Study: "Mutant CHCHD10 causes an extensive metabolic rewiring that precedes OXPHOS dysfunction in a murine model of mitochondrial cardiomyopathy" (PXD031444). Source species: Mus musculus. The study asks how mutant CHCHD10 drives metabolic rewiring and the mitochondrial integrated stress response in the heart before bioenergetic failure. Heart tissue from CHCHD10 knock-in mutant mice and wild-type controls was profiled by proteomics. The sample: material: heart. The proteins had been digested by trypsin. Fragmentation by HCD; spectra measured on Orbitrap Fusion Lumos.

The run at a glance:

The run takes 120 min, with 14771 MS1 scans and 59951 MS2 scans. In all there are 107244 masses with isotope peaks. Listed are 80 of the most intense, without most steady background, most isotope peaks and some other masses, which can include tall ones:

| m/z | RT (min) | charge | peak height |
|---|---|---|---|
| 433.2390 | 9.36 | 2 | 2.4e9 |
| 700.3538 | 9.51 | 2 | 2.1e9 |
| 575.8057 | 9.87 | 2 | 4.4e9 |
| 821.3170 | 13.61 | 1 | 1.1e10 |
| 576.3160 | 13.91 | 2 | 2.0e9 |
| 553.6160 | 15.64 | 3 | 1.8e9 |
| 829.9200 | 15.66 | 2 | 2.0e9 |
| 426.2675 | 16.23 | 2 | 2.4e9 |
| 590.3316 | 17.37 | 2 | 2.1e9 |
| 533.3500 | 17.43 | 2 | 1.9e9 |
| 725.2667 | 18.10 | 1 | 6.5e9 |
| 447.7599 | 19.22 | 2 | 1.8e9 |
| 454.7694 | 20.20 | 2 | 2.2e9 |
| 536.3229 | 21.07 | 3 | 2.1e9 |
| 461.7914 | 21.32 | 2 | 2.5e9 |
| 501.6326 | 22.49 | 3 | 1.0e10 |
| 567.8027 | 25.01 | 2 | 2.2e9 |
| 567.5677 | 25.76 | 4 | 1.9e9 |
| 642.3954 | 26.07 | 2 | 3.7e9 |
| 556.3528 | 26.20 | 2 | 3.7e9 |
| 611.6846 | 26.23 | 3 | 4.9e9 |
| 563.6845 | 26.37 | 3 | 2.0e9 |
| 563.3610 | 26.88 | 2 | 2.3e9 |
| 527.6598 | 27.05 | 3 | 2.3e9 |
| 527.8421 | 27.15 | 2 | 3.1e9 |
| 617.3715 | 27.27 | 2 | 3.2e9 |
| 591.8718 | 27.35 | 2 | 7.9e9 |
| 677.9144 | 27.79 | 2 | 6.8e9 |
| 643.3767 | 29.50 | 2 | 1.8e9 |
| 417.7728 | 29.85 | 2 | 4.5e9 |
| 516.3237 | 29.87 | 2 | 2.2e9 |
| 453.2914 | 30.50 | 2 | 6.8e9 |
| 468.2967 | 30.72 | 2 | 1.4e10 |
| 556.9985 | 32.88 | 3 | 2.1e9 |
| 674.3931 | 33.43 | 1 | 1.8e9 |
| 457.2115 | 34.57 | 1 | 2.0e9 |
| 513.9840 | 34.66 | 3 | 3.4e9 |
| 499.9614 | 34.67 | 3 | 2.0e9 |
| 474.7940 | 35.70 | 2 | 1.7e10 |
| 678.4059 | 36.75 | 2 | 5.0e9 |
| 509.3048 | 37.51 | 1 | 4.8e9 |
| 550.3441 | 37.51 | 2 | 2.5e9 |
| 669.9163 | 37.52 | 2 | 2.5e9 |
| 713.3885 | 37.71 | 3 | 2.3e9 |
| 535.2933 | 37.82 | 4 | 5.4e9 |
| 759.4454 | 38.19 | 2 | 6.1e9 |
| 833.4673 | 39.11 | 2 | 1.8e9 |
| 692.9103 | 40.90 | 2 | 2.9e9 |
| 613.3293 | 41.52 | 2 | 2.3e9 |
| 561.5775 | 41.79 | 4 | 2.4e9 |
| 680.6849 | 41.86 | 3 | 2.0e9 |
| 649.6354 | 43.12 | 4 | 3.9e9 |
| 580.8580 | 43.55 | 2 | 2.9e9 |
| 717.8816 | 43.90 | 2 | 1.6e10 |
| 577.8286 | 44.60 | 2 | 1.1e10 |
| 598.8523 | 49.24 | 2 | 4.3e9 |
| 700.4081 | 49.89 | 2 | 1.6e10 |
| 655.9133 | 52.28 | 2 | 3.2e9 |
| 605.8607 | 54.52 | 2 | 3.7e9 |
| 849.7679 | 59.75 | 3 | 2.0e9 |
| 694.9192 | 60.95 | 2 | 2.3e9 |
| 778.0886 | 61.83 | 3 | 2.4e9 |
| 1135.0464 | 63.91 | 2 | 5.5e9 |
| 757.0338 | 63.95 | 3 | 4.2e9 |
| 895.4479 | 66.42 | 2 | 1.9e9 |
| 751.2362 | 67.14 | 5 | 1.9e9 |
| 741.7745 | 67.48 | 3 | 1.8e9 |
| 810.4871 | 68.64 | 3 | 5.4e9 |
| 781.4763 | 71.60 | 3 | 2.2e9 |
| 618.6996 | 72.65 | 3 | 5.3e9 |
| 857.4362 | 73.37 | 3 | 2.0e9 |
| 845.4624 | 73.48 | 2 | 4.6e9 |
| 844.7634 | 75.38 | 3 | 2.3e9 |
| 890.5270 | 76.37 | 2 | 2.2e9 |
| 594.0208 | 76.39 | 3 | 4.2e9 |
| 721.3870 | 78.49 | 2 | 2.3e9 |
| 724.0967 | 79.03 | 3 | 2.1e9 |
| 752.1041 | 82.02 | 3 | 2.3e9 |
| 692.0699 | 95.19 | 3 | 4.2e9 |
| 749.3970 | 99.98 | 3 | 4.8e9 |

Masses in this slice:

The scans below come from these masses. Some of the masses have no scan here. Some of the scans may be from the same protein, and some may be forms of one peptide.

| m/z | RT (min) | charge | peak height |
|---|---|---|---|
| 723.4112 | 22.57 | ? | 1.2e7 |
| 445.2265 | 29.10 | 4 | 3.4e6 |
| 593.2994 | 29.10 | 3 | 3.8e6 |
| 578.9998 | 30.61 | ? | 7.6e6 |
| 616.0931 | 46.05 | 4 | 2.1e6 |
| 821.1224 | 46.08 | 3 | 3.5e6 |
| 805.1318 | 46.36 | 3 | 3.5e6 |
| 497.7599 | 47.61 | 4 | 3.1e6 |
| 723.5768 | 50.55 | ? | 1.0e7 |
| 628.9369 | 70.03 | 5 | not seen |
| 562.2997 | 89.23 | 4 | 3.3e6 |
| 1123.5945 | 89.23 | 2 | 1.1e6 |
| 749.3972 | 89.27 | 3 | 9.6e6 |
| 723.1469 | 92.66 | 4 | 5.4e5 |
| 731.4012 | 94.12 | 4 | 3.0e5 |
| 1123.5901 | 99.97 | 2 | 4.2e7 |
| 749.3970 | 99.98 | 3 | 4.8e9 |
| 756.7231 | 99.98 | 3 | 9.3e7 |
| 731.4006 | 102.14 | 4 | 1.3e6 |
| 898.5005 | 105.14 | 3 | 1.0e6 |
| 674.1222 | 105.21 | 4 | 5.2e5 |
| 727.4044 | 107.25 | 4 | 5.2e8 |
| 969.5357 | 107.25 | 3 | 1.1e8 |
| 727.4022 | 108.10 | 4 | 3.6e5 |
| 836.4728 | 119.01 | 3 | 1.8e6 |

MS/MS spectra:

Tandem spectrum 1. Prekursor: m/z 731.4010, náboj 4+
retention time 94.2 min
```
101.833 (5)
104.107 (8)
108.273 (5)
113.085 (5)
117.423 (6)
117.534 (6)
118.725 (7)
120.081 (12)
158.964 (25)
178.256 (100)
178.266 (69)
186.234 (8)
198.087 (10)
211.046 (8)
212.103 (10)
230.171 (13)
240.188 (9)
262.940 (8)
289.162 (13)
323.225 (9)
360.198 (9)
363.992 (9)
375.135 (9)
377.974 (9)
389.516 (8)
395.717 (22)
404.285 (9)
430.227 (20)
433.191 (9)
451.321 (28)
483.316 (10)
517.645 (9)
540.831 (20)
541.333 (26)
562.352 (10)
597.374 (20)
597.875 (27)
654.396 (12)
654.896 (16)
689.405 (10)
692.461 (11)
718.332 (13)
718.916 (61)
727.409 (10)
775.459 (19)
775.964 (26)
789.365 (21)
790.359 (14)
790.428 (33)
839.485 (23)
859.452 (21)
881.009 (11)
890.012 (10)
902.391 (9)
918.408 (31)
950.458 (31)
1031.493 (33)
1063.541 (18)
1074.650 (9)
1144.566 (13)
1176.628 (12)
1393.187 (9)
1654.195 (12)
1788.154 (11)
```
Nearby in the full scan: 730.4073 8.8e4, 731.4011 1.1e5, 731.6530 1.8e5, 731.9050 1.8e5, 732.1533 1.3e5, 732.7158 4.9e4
Fragment ions: 289.162: y2 +NR; 718.332: y5 +H(+15.99)FE; 789.365: y6 +A; 918.408: y7 +E; 1031.493: y8 +I; 1144.566: y9 +L; 404.285: b1 +(+304.21)-V; 483.316: b3++ +EK(+304.21); 540.831: b4++ +D; 597.374: b5++ +L; 654.396: b6++ +N; 718.916: b7++ +E; 775.459: b8++ +L; 839.485: b9++ +Q; 890.012: b10++ +T; 881.009: b10-H2O++; 120.081: imm F; 541.333: b4++ M+1; 597.875: b5++ M+1; 654.896: b6++ M+1; 775.964: b8++ M+1
Putative IDs:
1) (+304.21)-VEK(+304.21)DLNELQTLIEAH(+15.99)FENR - moderate

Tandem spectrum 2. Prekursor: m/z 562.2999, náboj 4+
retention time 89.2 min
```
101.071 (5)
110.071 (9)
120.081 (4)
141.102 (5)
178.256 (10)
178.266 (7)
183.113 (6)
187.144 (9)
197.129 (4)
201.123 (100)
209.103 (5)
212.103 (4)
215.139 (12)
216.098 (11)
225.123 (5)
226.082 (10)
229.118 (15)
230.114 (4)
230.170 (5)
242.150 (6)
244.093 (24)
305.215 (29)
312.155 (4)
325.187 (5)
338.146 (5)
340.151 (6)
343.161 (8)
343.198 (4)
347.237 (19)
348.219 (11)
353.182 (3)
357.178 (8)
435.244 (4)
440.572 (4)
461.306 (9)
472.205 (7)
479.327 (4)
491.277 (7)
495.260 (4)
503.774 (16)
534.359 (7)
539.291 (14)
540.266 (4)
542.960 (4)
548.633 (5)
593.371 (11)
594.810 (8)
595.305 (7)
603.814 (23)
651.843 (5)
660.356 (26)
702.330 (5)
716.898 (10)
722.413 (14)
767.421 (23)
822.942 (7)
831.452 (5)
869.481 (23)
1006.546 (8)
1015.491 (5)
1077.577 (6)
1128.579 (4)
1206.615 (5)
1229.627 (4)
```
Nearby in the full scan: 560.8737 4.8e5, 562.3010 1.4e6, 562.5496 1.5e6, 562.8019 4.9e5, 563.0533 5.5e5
Fragment ions: 702.330: y5; 1015.491: y8 +IEA; 1128.579: y9 +L; 1229.627: y10 +T; 343.161: y5-NH3++; 101.071: imm Q; 110.071: imm H; 120.081: imm F; 305.215: tag ion
Putative IDs:
1) (+304.21)-DLNELQTLIEAHFENR - high

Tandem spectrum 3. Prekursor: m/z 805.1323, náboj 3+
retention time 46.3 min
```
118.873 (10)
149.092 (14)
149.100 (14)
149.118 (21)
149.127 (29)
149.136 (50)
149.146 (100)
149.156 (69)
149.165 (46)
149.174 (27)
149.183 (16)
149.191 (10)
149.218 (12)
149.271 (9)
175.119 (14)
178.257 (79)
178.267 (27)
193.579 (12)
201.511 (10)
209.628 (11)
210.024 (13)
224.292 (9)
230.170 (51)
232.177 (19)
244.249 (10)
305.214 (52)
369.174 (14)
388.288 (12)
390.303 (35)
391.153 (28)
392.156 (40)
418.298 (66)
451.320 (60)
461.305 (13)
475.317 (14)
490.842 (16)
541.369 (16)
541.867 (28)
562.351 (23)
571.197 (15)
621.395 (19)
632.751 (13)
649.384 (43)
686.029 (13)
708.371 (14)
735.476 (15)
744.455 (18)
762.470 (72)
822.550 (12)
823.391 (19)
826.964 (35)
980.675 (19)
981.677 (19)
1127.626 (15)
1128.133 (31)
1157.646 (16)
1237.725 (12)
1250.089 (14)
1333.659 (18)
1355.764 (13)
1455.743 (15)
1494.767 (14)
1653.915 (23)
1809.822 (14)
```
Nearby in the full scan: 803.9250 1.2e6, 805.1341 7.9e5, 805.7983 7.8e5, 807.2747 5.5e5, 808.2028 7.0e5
Fragment ions: 451.320: y1 +K(+304.21); 980.675: y3 +PK(+304.21); 490.842: y3++; 541.369: y4++ +T; 418.298: b1 +(+304.21)-L; 475.317: b2 +G; 562.351: b3 +S; 649.384: b4 +S; 762.470: b5 +L; 744.455: b5-H2O; 390.303: a1; 571.197: internal PQDDD; 305.214: tag ion; 981.677: y3 M+1
Putative IDs:
1) (+304.21)-LGSSLPQDDDTPK(+304.21)K(+304.21) - very high

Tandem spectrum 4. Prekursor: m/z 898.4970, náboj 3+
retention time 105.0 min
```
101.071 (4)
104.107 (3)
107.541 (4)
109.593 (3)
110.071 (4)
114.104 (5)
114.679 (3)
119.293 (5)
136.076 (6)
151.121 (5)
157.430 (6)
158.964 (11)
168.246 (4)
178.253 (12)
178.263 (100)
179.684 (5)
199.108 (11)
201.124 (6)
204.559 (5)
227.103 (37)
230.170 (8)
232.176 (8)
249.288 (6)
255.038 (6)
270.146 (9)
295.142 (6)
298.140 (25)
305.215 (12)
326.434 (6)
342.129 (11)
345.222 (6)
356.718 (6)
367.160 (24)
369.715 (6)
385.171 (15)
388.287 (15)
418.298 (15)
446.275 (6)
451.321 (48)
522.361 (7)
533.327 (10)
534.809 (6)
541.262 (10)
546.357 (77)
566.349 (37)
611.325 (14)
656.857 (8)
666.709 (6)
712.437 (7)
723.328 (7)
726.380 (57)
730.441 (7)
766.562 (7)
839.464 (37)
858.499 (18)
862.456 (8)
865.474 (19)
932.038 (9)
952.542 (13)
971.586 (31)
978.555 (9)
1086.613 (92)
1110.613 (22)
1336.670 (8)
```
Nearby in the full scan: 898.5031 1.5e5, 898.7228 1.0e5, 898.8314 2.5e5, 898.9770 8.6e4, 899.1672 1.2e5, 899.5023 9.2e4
Fragment ions: 451.321: y1 +K(+304.21); 566.349: y2 +D; 726.380: y3 +C(+57.02); 839.464: y4 +L; 952.542: y5 +I; 1110.613: y7 +SA; 418.298: b1 +(+304.21)-L; 546.357: b2 +Q; 730.441: b4 +PS; 858.499: b5 +Q; 971.586: b6 +L; 1086.613: b7 +D; 712.437: b4-H2O; 199.108: internal PE-CO; 201.124: internal SI; 227.103: internal PE; 298.140: internal PEA; 342.129: internal DPE; 385.171: internal PEAS; 541.262: internal PSQLD; 101.071: imm Q; 305.215: tag ion
Putative IDs:
1) (+304.21)-LQPSQLDPEASISAILC(+57.02)DK(+304.21) - very high

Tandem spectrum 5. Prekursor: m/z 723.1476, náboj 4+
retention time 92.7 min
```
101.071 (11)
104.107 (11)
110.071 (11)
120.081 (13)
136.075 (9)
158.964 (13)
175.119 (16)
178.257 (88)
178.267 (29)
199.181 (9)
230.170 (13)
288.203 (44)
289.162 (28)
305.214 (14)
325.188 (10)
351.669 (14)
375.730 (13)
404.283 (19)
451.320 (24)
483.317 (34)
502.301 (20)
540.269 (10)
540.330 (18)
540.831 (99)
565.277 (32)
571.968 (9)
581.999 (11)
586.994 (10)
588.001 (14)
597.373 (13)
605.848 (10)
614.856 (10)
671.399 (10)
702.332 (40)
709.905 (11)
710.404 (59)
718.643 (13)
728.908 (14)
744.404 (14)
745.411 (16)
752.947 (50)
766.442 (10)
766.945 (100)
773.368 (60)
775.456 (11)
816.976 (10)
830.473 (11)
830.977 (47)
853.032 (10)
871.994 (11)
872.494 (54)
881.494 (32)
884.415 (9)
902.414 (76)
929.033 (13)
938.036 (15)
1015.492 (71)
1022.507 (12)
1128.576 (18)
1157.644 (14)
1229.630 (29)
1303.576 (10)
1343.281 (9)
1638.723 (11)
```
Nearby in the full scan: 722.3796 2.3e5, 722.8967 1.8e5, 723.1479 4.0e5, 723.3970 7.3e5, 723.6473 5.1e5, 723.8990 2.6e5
Compared with scan 2, the neutral mass is about 643.39 Da heavier. Shared peaks include that scan's y5, y8, y9 and y10.
Fragment ions: 175.119: y1 +R; 289.162: y2 +N; 565.277: y4 +FE; 702.332: y5 +H; 351.669: y5++; 773.368: y6 +A; 902.414: y7 +E; 1015.492: y8 +I; 1128.576: y9 +L; 1229.630: y10 +T; 404.283: b1 +(+304.21)-V; 483.317: b3++ +EK(+304.21); 540.831: b4++ +D; 597.373: b5++ +L; 710.404: b7++ +N(-17.03)E; 766.945: b8++ +L; 830.977: b9++ +Q; 881.494: b10++ +T; 938.036: b11++ +L; 872.494: b10-H2O++; 929.033: b11-H2O++; 718.643: prec-H2O++++; 101.071: imm Q; 110.071: imm H; 120.081: imm F; 305.214: tag ion
Putative IDs:
1) (+304.21)-VEK(+304.21)DLN(-17.03)ELQTLIEAHFENR - moderate

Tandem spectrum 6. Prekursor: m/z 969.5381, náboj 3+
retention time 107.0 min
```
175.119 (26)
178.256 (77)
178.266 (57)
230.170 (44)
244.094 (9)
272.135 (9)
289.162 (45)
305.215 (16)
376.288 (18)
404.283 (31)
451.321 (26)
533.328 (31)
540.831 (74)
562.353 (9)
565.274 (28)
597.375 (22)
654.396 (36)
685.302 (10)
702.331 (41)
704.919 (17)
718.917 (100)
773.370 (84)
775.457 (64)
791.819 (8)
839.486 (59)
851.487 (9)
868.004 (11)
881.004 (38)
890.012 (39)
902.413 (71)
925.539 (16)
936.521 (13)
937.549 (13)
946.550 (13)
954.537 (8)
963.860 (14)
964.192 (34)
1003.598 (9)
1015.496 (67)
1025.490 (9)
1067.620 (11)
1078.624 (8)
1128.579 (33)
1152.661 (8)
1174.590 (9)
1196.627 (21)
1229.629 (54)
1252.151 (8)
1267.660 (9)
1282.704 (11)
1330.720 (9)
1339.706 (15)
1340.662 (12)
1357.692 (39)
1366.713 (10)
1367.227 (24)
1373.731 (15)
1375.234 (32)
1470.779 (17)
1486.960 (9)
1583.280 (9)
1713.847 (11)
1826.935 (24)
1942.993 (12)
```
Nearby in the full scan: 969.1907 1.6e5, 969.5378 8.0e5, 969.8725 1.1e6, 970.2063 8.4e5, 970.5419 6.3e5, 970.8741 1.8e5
Relative to scan 2, this peptide measures about 660.42 Da heavier. Recurring here: that scan's y5, y8, y9 and y10.
Fragment ions: 175.119: y1 +R; 289.162: y2 +N; 565.274: y4 +FE; 702.331: y5 +H; 773.370: y6 +A; 902.413: y7 +E; 1015.496: y8 +I; 1128.579: y9 +L; 1229.629: y10 +T; 1357.692: y11 +Q; 1470.779: y12 +L; 1713.847: y14 +NE; 1826.935: y15 +L; 1252.151: y18++ +EK(+304.21)D; 404.283: b1 +(+304.21)-V; 533.328: b2 +E; 540.831: b4++ +K(+304.21)D; 597.375: b5++ +L; 654.396: b6++ +N; 718.917: b7++ +E; 775.457: b8++ +L; 839.486: b9++ +Q; 890.012: b10++ +T; 946.550: b11++ +L; 1067.620: b13++ +IE; 272.135: y2-NH3; 685.302: y5-NH3; 1340.662: y11-NH3; 881.004: b10-H2O++; 937.549: b11-H2O++; 376.288: a1; 963.860: prec-NH3+++; 244.094: internal NE; 562.353: internal EK(+304.21); 305.215: tag ion; 964.192: prec-NH3+++ M+1
Putative IDs:
1) (+304.21)-VEK(+304.21)DLNELQTLIEAHFENR - very high

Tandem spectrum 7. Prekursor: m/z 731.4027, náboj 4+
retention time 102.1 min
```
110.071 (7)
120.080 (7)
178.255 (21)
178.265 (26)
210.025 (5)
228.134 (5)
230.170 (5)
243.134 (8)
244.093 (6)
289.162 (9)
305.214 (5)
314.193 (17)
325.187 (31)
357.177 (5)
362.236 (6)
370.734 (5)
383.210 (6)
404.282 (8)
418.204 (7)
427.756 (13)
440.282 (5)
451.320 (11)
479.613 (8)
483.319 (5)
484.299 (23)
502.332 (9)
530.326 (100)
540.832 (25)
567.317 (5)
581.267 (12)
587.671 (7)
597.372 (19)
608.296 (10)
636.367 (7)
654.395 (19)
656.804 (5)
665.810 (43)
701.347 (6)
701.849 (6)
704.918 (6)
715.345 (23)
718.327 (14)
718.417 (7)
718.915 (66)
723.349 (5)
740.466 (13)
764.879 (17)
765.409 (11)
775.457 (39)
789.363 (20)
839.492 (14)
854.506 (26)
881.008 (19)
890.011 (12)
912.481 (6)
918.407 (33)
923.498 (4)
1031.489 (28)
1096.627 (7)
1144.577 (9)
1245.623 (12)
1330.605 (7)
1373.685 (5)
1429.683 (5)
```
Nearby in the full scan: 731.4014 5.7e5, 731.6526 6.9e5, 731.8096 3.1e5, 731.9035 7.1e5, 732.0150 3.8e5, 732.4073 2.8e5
Fragment ions: 289.162: y2 +NR; 418.204: y3 +E; 718.327: y5 +H(+15.99)F; 789.363: y6 +A; 918.407: y7 +E; 1031.489: y8 +I; 1144.577: y9 +L; 1245.623: y10 +T; 1373.685: y11 +Q; 404.282: b1 +(+304.21)-V; 483.319: b3++ +EK(+304.21); 540.832: b4++ +D; 597.372: b5++ +L; 654.395: b6++ +N; 718.915: b7++ +E; 775.457: b8++ +L; 839.492: b9++ +Q; 890.011: b10++ +T; 881.008: b10-H2O++; 228.134: internal LN; 243.134: internal EL; 244.093: internal NE; 357.177: internal LNE; 110.071: imm H; 120.080: imm F; 305.214: tag ion
Putative IDs:
1) (+304.21)-VEK(+304.21)DLNELQTLIEAH(+15.99)FENR - very low

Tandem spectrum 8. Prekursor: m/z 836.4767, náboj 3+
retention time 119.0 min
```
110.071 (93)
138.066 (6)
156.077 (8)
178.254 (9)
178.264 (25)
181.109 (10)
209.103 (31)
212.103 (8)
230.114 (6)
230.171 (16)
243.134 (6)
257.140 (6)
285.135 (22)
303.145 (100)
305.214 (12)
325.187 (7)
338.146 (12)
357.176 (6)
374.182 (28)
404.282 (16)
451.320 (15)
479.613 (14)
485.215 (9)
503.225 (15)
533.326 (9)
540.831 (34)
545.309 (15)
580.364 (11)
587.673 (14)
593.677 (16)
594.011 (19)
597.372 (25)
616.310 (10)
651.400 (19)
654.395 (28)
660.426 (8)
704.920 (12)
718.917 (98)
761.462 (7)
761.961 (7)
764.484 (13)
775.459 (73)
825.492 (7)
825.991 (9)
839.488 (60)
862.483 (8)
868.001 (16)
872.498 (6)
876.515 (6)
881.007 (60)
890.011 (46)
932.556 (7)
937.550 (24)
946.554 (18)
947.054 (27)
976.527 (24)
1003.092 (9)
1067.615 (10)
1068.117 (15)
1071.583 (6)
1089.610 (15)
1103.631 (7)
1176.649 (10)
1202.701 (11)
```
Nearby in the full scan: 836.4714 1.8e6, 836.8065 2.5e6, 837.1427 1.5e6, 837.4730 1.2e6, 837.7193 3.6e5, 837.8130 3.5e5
Relative to scan 6, this peptide measures about 399.18 Da lighter. Shared peaks include that scan's b5++, b6++, b7++, b8++, b9++, b10++, b11++ and b13++. Moved by the same mass: scan 6's y5 to 303.145 (y2 here), y6 to 374.182 (y3 here), y7 to 503.225 (y4 here), y8 to 616.310 (y5 here), y12 to 1071.583 (y9 here).
Fragment ions: 303.145: y2 +HF; 374.182: y3 +A; 503.225: y4 +E; 616.310: y5 +I; 1071.583: y9; 404.282: b1 +(+304.21)-V; 533.326: b2 +E; 540.831: b4++ +K(+304.21)D; 597.372: b5++ +L; 654.395: b6++ +N; 718.917: b7++ +E; 775.459: b8++ +L; 839.488: b9++ +Q; 890.011: b10++ +T; 946.554: b11++ +L; 1003.092: b12++ +I; 1067.615: b13++ +E; 285.135: y2-H2O; 485.215: y4-H2O; 881.007: b10-H2O++; 937.550: b11-H2O++; 181.109: internal AH-CO; 209.103: internal AH; 212.103: internal QT-H2O; 230.114: internal QT; 243.134: internal EL; 338.146: internal EAH; 357.176: internal LNE; 110.071: imm H; 305.214: tag ion; 947.054: b11++ M+1; 1068.117: b13++ M+1
Putative IDs:
1) (+304.21)-VEK(+304.21)DLNELQTLIEAHF - very high

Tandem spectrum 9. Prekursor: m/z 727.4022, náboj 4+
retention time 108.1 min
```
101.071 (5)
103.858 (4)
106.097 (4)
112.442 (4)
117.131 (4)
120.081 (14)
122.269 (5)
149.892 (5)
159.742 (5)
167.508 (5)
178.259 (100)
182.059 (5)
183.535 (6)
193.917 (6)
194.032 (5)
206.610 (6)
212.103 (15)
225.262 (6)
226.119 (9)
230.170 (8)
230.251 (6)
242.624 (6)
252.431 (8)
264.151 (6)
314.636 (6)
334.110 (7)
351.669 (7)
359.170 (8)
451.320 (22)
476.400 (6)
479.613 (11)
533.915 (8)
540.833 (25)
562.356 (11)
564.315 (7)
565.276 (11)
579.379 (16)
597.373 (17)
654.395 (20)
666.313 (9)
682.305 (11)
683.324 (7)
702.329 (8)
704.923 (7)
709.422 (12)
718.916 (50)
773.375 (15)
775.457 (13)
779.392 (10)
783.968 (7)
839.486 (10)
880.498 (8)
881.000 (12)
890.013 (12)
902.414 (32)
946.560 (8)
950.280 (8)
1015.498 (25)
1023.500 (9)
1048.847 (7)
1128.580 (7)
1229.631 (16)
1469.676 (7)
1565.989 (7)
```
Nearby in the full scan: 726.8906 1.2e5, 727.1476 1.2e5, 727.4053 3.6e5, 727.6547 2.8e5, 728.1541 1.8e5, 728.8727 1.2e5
Same neutral mass as scan 6, at another charge. The peaks in common include scan 6's b11++, y4, y5, y6, y7, y8, y9 and y10.
Fragment ions: 565.276: y4; 702.329: y5 +H; 351.669: y5++; 773.375: y6 +A; 902.414: y7 +E; 1015.498: y8 +I; 1128.580: y9 +L; 1229.631: y10 +T; 540.833: b4++; 597.373: b5++ +L; 654.395: b6++ +N; 718.916: b7++ +E; 775.457: b8++ +L; 839.486: b9++ +Q; 890.013: b10++ +T; 946.560: b11++ +L; 881.000: b10-H2O++; 562.356: internal EK(+304.21); 101.071: imm Q; 120.081: imm F
Putative IDs:
1) (+304.21)-VEK(+304.21)DLNELQTLIEAHFENR - very high

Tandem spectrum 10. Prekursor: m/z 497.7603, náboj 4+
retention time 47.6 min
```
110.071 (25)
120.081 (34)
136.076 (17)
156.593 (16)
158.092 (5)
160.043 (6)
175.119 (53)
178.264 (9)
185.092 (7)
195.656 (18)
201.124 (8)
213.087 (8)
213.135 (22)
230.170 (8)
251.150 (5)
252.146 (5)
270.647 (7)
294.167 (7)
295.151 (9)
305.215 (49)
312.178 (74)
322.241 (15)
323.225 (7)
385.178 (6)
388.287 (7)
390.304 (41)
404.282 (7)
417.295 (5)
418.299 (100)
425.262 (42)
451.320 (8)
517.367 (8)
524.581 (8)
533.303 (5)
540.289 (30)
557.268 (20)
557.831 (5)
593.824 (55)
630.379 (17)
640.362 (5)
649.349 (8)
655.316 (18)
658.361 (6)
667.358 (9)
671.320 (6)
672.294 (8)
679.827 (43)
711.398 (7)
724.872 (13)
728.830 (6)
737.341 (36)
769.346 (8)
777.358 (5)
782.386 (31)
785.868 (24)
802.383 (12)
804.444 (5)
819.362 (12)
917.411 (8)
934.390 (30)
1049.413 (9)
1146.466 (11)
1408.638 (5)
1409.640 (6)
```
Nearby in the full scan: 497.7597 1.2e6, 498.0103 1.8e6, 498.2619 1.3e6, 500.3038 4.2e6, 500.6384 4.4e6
Fragment ions: 175.119: y1 +R; 312.178: y2 +H; 156.593: y2++; 425.262: y3 +I; 213.135: y3++; 540.289: y4 +D; 270.647: y4++; 655.316: y5 +D; 802.383: y6 +F; 917.411: y7 +D; 679.827: y11++; 737.341: y12++ +D; 785.868: y13++ +P; 418.299: b1 +(+304.21)-I; 630.379: b3 +PD; 593.824: b8++; 667.358: b9++ +F; 724.872: b10++ +D; 782.386: b11++ +D; 158.092: y1-NH3; 294.167: y2-H2O; 295.151: y2-NH3; 728.830: y12-NH3++; 777.358: y13-NH3++; 390.304: a1; 185.092: internal PD-CO; 213.087: internal PD; 251.150: internal IH; 110.071: imm H; 120.081: imm F; 305.215: tag ion
Putative IDs:
1) (+304.21)-IPDGERVDFDDIHR - very high

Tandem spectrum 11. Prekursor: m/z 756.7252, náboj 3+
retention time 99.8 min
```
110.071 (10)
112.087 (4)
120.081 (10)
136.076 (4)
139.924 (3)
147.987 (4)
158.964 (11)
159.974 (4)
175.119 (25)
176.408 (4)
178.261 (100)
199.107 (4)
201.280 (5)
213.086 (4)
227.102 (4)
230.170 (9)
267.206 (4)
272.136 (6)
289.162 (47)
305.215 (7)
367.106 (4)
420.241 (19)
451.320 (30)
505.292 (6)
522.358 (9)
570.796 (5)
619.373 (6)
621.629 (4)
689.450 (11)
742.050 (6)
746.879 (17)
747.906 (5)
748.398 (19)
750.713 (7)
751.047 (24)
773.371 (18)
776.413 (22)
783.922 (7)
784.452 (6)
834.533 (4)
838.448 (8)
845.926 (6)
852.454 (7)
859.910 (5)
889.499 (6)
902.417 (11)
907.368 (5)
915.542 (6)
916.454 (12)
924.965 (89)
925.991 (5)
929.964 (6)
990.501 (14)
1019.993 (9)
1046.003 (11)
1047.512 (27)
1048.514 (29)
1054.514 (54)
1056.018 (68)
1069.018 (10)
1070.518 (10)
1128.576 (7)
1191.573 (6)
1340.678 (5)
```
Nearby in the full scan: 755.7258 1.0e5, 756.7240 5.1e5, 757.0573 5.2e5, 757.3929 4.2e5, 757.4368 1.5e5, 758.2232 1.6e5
Fragment ions: -
Putative IDs: no reliable match

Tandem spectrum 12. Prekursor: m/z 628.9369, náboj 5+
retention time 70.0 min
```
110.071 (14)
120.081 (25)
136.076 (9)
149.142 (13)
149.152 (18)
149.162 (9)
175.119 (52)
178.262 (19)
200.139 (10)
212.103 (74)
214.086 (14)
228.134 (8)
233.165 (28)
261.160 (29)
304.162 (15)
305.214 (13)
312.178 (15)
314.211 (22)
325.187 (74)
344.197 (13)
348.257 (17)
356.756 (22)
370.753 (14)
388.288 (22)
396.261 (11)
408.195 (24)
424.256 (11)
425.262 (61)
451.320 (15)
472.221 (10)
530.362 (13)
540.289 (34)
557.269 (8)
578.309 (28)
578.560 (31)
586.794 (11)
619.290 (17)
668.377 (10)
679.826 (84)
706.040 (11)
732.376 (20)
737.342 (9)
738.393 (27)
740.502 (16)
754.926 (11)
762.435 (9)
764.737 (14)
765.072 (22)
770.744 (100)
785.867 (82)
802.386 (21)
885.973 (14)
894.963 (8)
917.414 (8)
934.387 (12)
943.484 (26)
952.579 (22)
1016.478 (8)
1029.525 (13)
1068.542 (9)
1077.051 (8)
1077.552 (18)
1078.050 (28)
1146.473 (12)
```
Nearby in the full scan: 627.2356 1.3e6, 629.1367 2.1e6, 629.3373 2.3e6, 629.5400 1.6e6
Relative to scan 10, this peptide measures about 1152.64 Da heavier. The peaks in common include scan 10's y2, y3, y4, y6, y7, y11++, y12++ and y13++.
Fragment ions: 175.119: y1 +R; 312.178: y2 +H; 425.262: y3 +I; 540.289: y4 +D; 802.386: y6 +FD; 917.414: y7 +D; 1016.478: y8 +V; 586.794: y9++ +R; 679.826: y11++ +GE; 737.342: y12++ +D; 785.867: y13++ +P; 706.040: y15+++ +K(+304.21)I; 738.393: y16+++ +P; 770.744: y17+++ +P; 261.160: b2 +LF; 408.195: b3 +M(+15.99); 619.290: b5 +PN; 732.376: b6 +L; 344.197: b3-CH4SO; 668.377: b6-CH4SO; 233.165: a2; 200.139: internal NL-CO; 212.103: internal PN; 228.134: internal NL; 325.187: internal PNL; 424.256: internal PNLV; 472.221: internal M(+15.99)PNL; 530.362: internal PK(+304.21); 740.502: internal PPK(+304.21)I; 952.579: internal PPK(+304.21)IPD; 110.071: imm H; 120.081: imm F; 305.214: tag ion
Putative IDs:
1) LFM(+15.99)PNLVPPK(+304.21)IPDGERVDFDDIHR - very high

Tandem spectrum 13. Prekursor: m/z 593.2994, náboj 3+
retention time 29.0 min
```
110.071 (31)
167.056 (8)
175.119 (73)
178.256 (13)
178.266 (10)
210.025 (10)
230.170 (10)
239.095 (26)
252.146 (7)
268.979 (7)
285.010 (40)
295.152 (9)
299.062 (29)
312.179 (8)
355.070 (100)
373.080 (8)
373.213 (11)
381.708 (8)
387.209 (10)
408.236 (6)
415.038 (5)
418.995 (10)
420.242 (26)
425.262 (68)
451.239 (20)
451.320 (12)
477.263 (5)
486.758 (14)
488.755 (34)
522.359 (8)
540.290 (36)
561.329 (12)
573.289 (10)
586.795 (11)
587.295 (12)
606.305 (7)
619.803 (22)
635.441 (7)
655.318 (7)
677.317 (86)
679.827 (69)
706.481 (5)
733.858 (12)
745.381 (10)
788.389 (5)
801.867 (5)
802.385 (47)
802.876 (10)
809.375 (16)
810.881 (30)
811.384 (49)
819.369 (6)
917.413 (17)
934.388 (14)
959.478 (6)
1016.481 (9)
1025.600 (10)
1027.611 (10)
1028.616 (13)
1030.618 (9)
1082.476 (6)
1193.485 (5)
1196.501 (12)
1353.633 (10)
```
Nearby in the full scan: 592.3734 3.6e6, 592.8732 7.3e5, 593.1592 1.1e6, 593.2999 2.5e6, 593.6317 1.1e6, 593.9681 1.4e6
Relative to scan 10, the neutral mass is about 210.14 Da lighter. Shared peaks include scan 10's y1, y2, y3, y4, y5, y6, y7 and y11++. Moved by the same mass, divided by the ion's charge: scan 10's b3 to 420.242 (b1 here), b8++ to 488.755 (b6++ here), b10++ to 619.803 (b8++ here), b11++ to 677.317 (b9++ here).
Fragment ions: 175.119: y1 +R; 312.179: y2 +H; 425.262: y3 +I; 540.290: y4 +D; 655.318: y5 +D; 802.385: y6 +F; 917.413: y7 +D; 1016.481: y8 +V; 586.795: y9++ +R; 679.827: y11++ +GE; 420.242: b1 +(+304.21)-D; 477.263: b2 +G; 606.305: b3 +E; 381.708: b4++ +R; 488.755: b6++ +VD; 619.803: b8++ +FD; 1353.633: b9 +D; 677.317: b9++; 733.858: b10++ +I; 295.152: y2-NH3; 408.236: y3-NH3; 745.381: b4-NH3; 959.478: b6-NH3; 587.295: prec-H2O+++; 110.071: imm H
Putative IDs:
1) (+304.21)-DGERVDFDDIHR - very high

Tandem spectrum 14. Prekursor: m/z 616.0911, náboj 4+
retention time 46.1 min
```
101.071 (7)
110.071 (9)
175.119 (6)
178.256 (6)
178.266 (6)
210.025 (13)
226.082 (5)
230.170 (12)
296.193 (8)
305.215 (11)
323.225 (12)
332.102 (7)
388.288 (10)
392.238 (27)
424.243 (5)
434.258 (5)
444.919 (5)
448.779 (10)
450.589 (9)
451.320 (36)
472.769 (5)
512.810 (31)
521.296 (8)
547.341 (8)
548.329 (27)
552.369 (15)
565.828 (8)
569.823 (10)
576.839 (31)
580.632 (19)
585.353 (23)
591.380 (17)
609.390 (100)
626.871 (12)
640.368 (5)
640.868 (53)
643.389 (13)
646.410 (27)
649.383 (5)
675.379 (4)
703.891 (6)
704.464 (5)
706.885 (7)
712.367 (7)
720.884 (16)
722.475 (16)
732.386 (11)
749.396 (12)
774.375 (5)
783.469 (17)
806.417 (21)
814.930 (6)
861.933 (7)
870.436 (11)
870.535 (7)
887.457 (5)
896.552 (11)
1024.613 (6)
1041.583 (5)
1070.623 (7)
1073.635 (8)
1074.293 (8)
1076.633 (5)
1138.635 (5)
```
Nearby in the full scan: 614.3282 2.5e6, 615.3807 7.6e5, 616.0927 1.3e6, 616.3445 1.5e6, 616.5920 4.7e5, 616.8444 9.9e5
Fragment ions: 451.320: y1 +K(+304.21); 552.369: y2 +T; 609.390: y3 +G; 722.475: y4 +I; 434.258: b1 +(+304.21)-E; 547.341: b2 +I; 646.410: b3 +V; 783.469: b4 +H; 392.238: b4++; 896.552: b5 +I; 448.779: b5++; 1024.613: b6 +Q; 512.810: b6++; 548.329: b7++ +A; 576.839: b8++ +G; 640.868: b9++ +Q; 720.884: b10++ +C(+57.02); 749.396: b11++ +G; 806.417: b12++ +N; 591.380: y3-H2O; 296.193: y3-H2O++; 704.464: y4-H2O; 712.367: b10-NH3++; 861.933: b13-NH3++; 332.102: internal C(+57.02)GN; 101.071: imm Q; 110.071: imm H; 305.215: tag ion
Putative IDs:
1) (+304.21)-EIVHIQAGQC(+57.02)GNQIGTK(+304.21) - very high

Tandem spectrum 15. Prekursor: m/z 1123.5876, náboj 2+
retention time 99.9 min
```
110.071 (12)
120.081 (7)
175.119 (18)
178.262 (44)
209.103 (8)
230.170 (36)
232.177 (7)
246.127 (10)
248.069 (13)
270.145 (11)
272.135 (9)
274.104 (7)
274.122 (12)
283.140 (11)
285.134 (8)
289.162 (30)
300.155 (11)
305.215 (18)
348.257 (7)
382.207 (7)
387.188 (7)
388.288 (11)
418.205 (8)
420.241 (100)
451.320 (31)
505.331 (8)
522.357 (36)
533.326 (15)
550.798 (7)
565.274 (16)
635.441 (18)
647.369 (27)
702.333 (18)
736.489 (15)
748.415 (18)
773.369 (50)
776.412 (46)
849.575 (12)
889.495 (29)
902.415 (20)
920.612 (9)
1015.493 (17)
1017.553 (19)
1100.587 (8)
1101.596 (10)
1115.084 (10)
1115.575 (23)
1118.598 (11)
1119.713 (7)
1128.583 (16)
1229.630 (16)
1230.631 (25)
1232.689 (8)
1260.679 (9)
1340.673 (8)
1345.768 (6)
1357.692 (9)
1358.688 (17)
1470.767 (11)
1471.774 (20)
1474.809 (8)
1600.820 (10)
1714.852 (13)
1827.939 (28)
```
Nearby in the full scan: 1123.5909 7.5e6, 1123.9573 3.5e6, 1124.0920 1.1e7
Same neutral mass as scan 2, at another charge, but 11 min later. The peaks in common include scan 2's y5, y8, y9 and y10.
Fragment ions: 175.119: y1 +R; 289.162: y2 +N; 418.205: y3 +E; 565.274: y4 +F; 702.333: y5 +H; 773.369: y6 +A; 902.415: y7 +E; 1015.493: y8 +I; 1128.583: y9 +L; 1229.630: y10 +T; 1357.692: y11 +Q; 1470.767: y12 +L; 420.241: b1 +(+304.21)-D; 533.326: b2 +L; 647.369: b3 +N; 776.412: b4 +E; 889.495: b5 +L; 1017.553: b6 +Q; 1118.598: b7 +T; 272.135: y2-NH3; 1340.673: y11-NH3; 1100.587: b7-H2O; 505.331: a2; 748.415: a4; 1115.084: prec-NH3++; 209.103: internal AH; 285.134: internal HF; 110.071: imm H; 120.081: imm F; 305.215: tag ion; 1101.596: b7-H2O M+1
Putative IDs:
1) (+304.21)-DLNELQTLIEAHFENR - very high

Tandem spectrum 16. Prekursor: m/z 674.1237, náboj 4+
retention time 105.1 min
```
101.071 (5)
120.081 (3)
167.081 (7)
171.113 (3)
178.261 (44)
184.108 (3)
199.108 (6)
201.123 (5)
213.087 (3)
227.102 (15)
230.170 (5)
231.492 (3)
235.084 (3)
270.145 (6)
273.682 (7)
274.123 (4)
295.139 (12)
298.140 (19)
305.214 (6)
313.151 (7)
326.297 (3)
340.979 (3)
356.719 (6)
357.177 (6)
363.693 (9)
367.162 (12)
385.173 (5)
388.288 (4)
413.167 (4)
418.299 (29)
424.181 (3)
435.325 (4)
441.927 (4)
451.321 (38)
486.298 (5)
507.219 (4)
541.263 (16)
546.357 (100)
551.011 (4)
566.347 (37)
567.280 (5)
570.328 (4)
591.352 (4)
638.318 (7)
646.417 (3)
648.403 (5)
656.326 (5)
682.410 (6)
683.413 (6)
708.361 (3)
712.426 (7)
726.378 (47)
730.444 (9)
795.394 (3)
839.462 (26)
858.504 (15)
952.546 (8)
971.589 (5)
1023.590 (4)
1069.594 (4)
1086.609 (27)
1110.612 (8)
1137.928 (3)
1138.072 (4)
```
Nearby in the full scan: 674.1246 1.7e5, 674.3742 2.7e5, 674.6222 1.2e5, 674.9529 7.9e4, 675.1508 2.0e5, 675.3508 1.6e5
Same neutral mass as scan 4, in a different charge state and at about the same time. Shared peaks include scan 4's b6, b7, y1, y2, y3, y4, y5 and y7.
Fragment ions: 451.321: y1 +K(+304.21); 566.347: y2 +D; 726.378: y3 +C(+57.02); 363.693: y3++; 839.462: y4 +L; 952.546: y5 +I; 1023.590: y6 +A; 1110.612: y7 +S; 418.299: b1 +(+304.21)-L; 546.357: b2 +Q; 730.444: b4 +PS; 858.504: b5 +Q; 971.589: b6 +L; 1086.609: b7 +D; 708.361: y3-H2O; 712.426: b4-H2O; 1069.594: b7-NH3; 199.108: internal PE-CO; 201.123: internal SI; 213.087: internal DP; 227.102: internal PE; 274.123: internal LC(+57.02); 295.139: internal QPS-H2O; 298.140: internal PEA; 313.151: internal QPS; 357.177: internal QLD; 385.173: internal PEAS; 413.167: internal DPEA; 541.263: internal PSQLD; 638.318: internal PSQLDP; 101.071: imm Q; 305.214: tag ion
Putative IDs:
1) (+304.21)-LQPSQLDPEASISAILC(+57.02)DK(+304.21) - very high

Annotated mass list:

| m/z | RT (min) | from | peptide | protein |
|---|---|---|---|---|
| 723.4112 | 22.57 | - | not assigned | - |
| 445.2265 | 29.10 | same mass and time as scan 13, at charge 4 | (+304.21)-DGERVDFDDIHR | Tnnt2 |
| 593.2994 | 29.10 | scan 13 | (+304.21)-DGERVDFDDIHR | Tnnt2 |
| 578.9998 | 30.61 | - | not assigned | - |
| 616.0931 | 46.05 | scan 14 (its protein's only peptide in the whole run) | (+304.21)-EIVHIQAGQC(+57.02)GNQIGTK(+304.21) | Tubb6 (rests on one peptide) |
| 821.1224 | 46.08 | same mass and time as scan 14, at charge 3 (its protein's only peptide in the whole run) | (+304.21)-EIVHIQAGQC(+57.02)GNQIGTK(+304.21) | Tubb6 (rests on one peptide) |
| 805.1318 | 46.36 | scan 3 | (+304.21)-LGSSLPQDDDTPK(+304.21)K(+304.21) | Tacc2 |
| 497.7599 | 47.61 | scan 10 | (+304.21)-IPDGERVDFDDIHR | Tnnt2 |
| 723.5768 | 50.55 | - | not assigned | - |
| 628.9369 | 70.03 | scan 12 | LFM(+15.99)PNLVPPK(+304.21)IPDGERVDFDDIHR | Tnnt2 |
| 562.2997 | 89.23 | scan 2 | (+304.21)-DLNELQTLIEAHFENR | Tnnt2 |
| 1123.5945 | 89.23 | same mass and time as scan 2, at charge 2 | (+304.21)-DLNELQTLIEAHFENR | Tnnt2 |
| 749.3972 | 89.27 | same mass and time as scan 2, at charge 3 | (+304.21)-DLNELQTLIEAHFENR | Tnnt2 |
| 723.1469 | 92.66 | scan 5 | (+304.21)-VEK(+304.21)DLN(-17.03)ELQTLIEAHFENR (uncertain) | Tnnt2, if the peptide is right |
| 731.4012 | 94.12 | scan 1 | (+304.21)-VEK(+304.21)DLNELQTLIEAH(+15.99)FENR (uncertain) | Tnnt2, if the peptide is right |
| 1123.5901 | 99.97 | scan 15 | (+304.21)-DLNELQTLIEAHFENR | Tnnt2 |
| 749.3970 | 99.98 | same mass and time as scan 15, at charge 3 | (+304.21)-DLNELQTLIEAHFENR | Tnnt2 |
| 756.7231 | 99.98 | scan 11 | not assigned | - |
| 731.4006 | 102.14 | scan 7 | (+304.21)-VEK(+304.21)DLNELQTLIEAH(+15.99)FENR (only a guess) | Tnnt2, if the peptide is right |
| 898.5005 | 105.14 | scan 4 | (+304.21)-LQPSQLDPEASISAILC(+57.02)DK(+304.21) | Tacc2 |
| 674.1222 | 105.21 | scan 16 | (+304.21)-LQPSQLDPEASISAILC(+57.02)DK(+304.21) | Tacc2 |
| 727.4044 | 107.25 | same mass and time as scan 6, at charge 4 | (+304.21)-VEK(+304.21)DLNELQTLIEAHFENR | Tnnt2 |
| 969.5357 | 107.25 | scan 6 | (+304.21)-VEK(+304.21)DLNELQTLIEAHFENR | Tnnt2 |
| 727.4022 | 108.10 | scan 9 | (+304.21)-VEK(+304.21)DLNELQTLIEAHFENR | Tnnt2 |
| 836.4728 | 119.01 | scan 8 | (+304.21)-VEK(+304.21)DLNELQTLIEAHF | Tnnt2 |

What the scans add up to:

- Scans 2, 6, 8, 9, 10, 12, 13 and 15: 6 peptides of Troponin T, cardiac muscle (Tnnt2, P50752). These scans cover residues 82-105 and 108-126 of its 301 residues. Scans 1, 5 and 7 may belong here too.
- Scans 3, 4 and 16: 2 peptides of Transforming, acidic coiled-coil containing protein 2 (Tacc2, E9Q8T1). These scans cover residues 790-808 and 2462-2475 of its 2879 residues.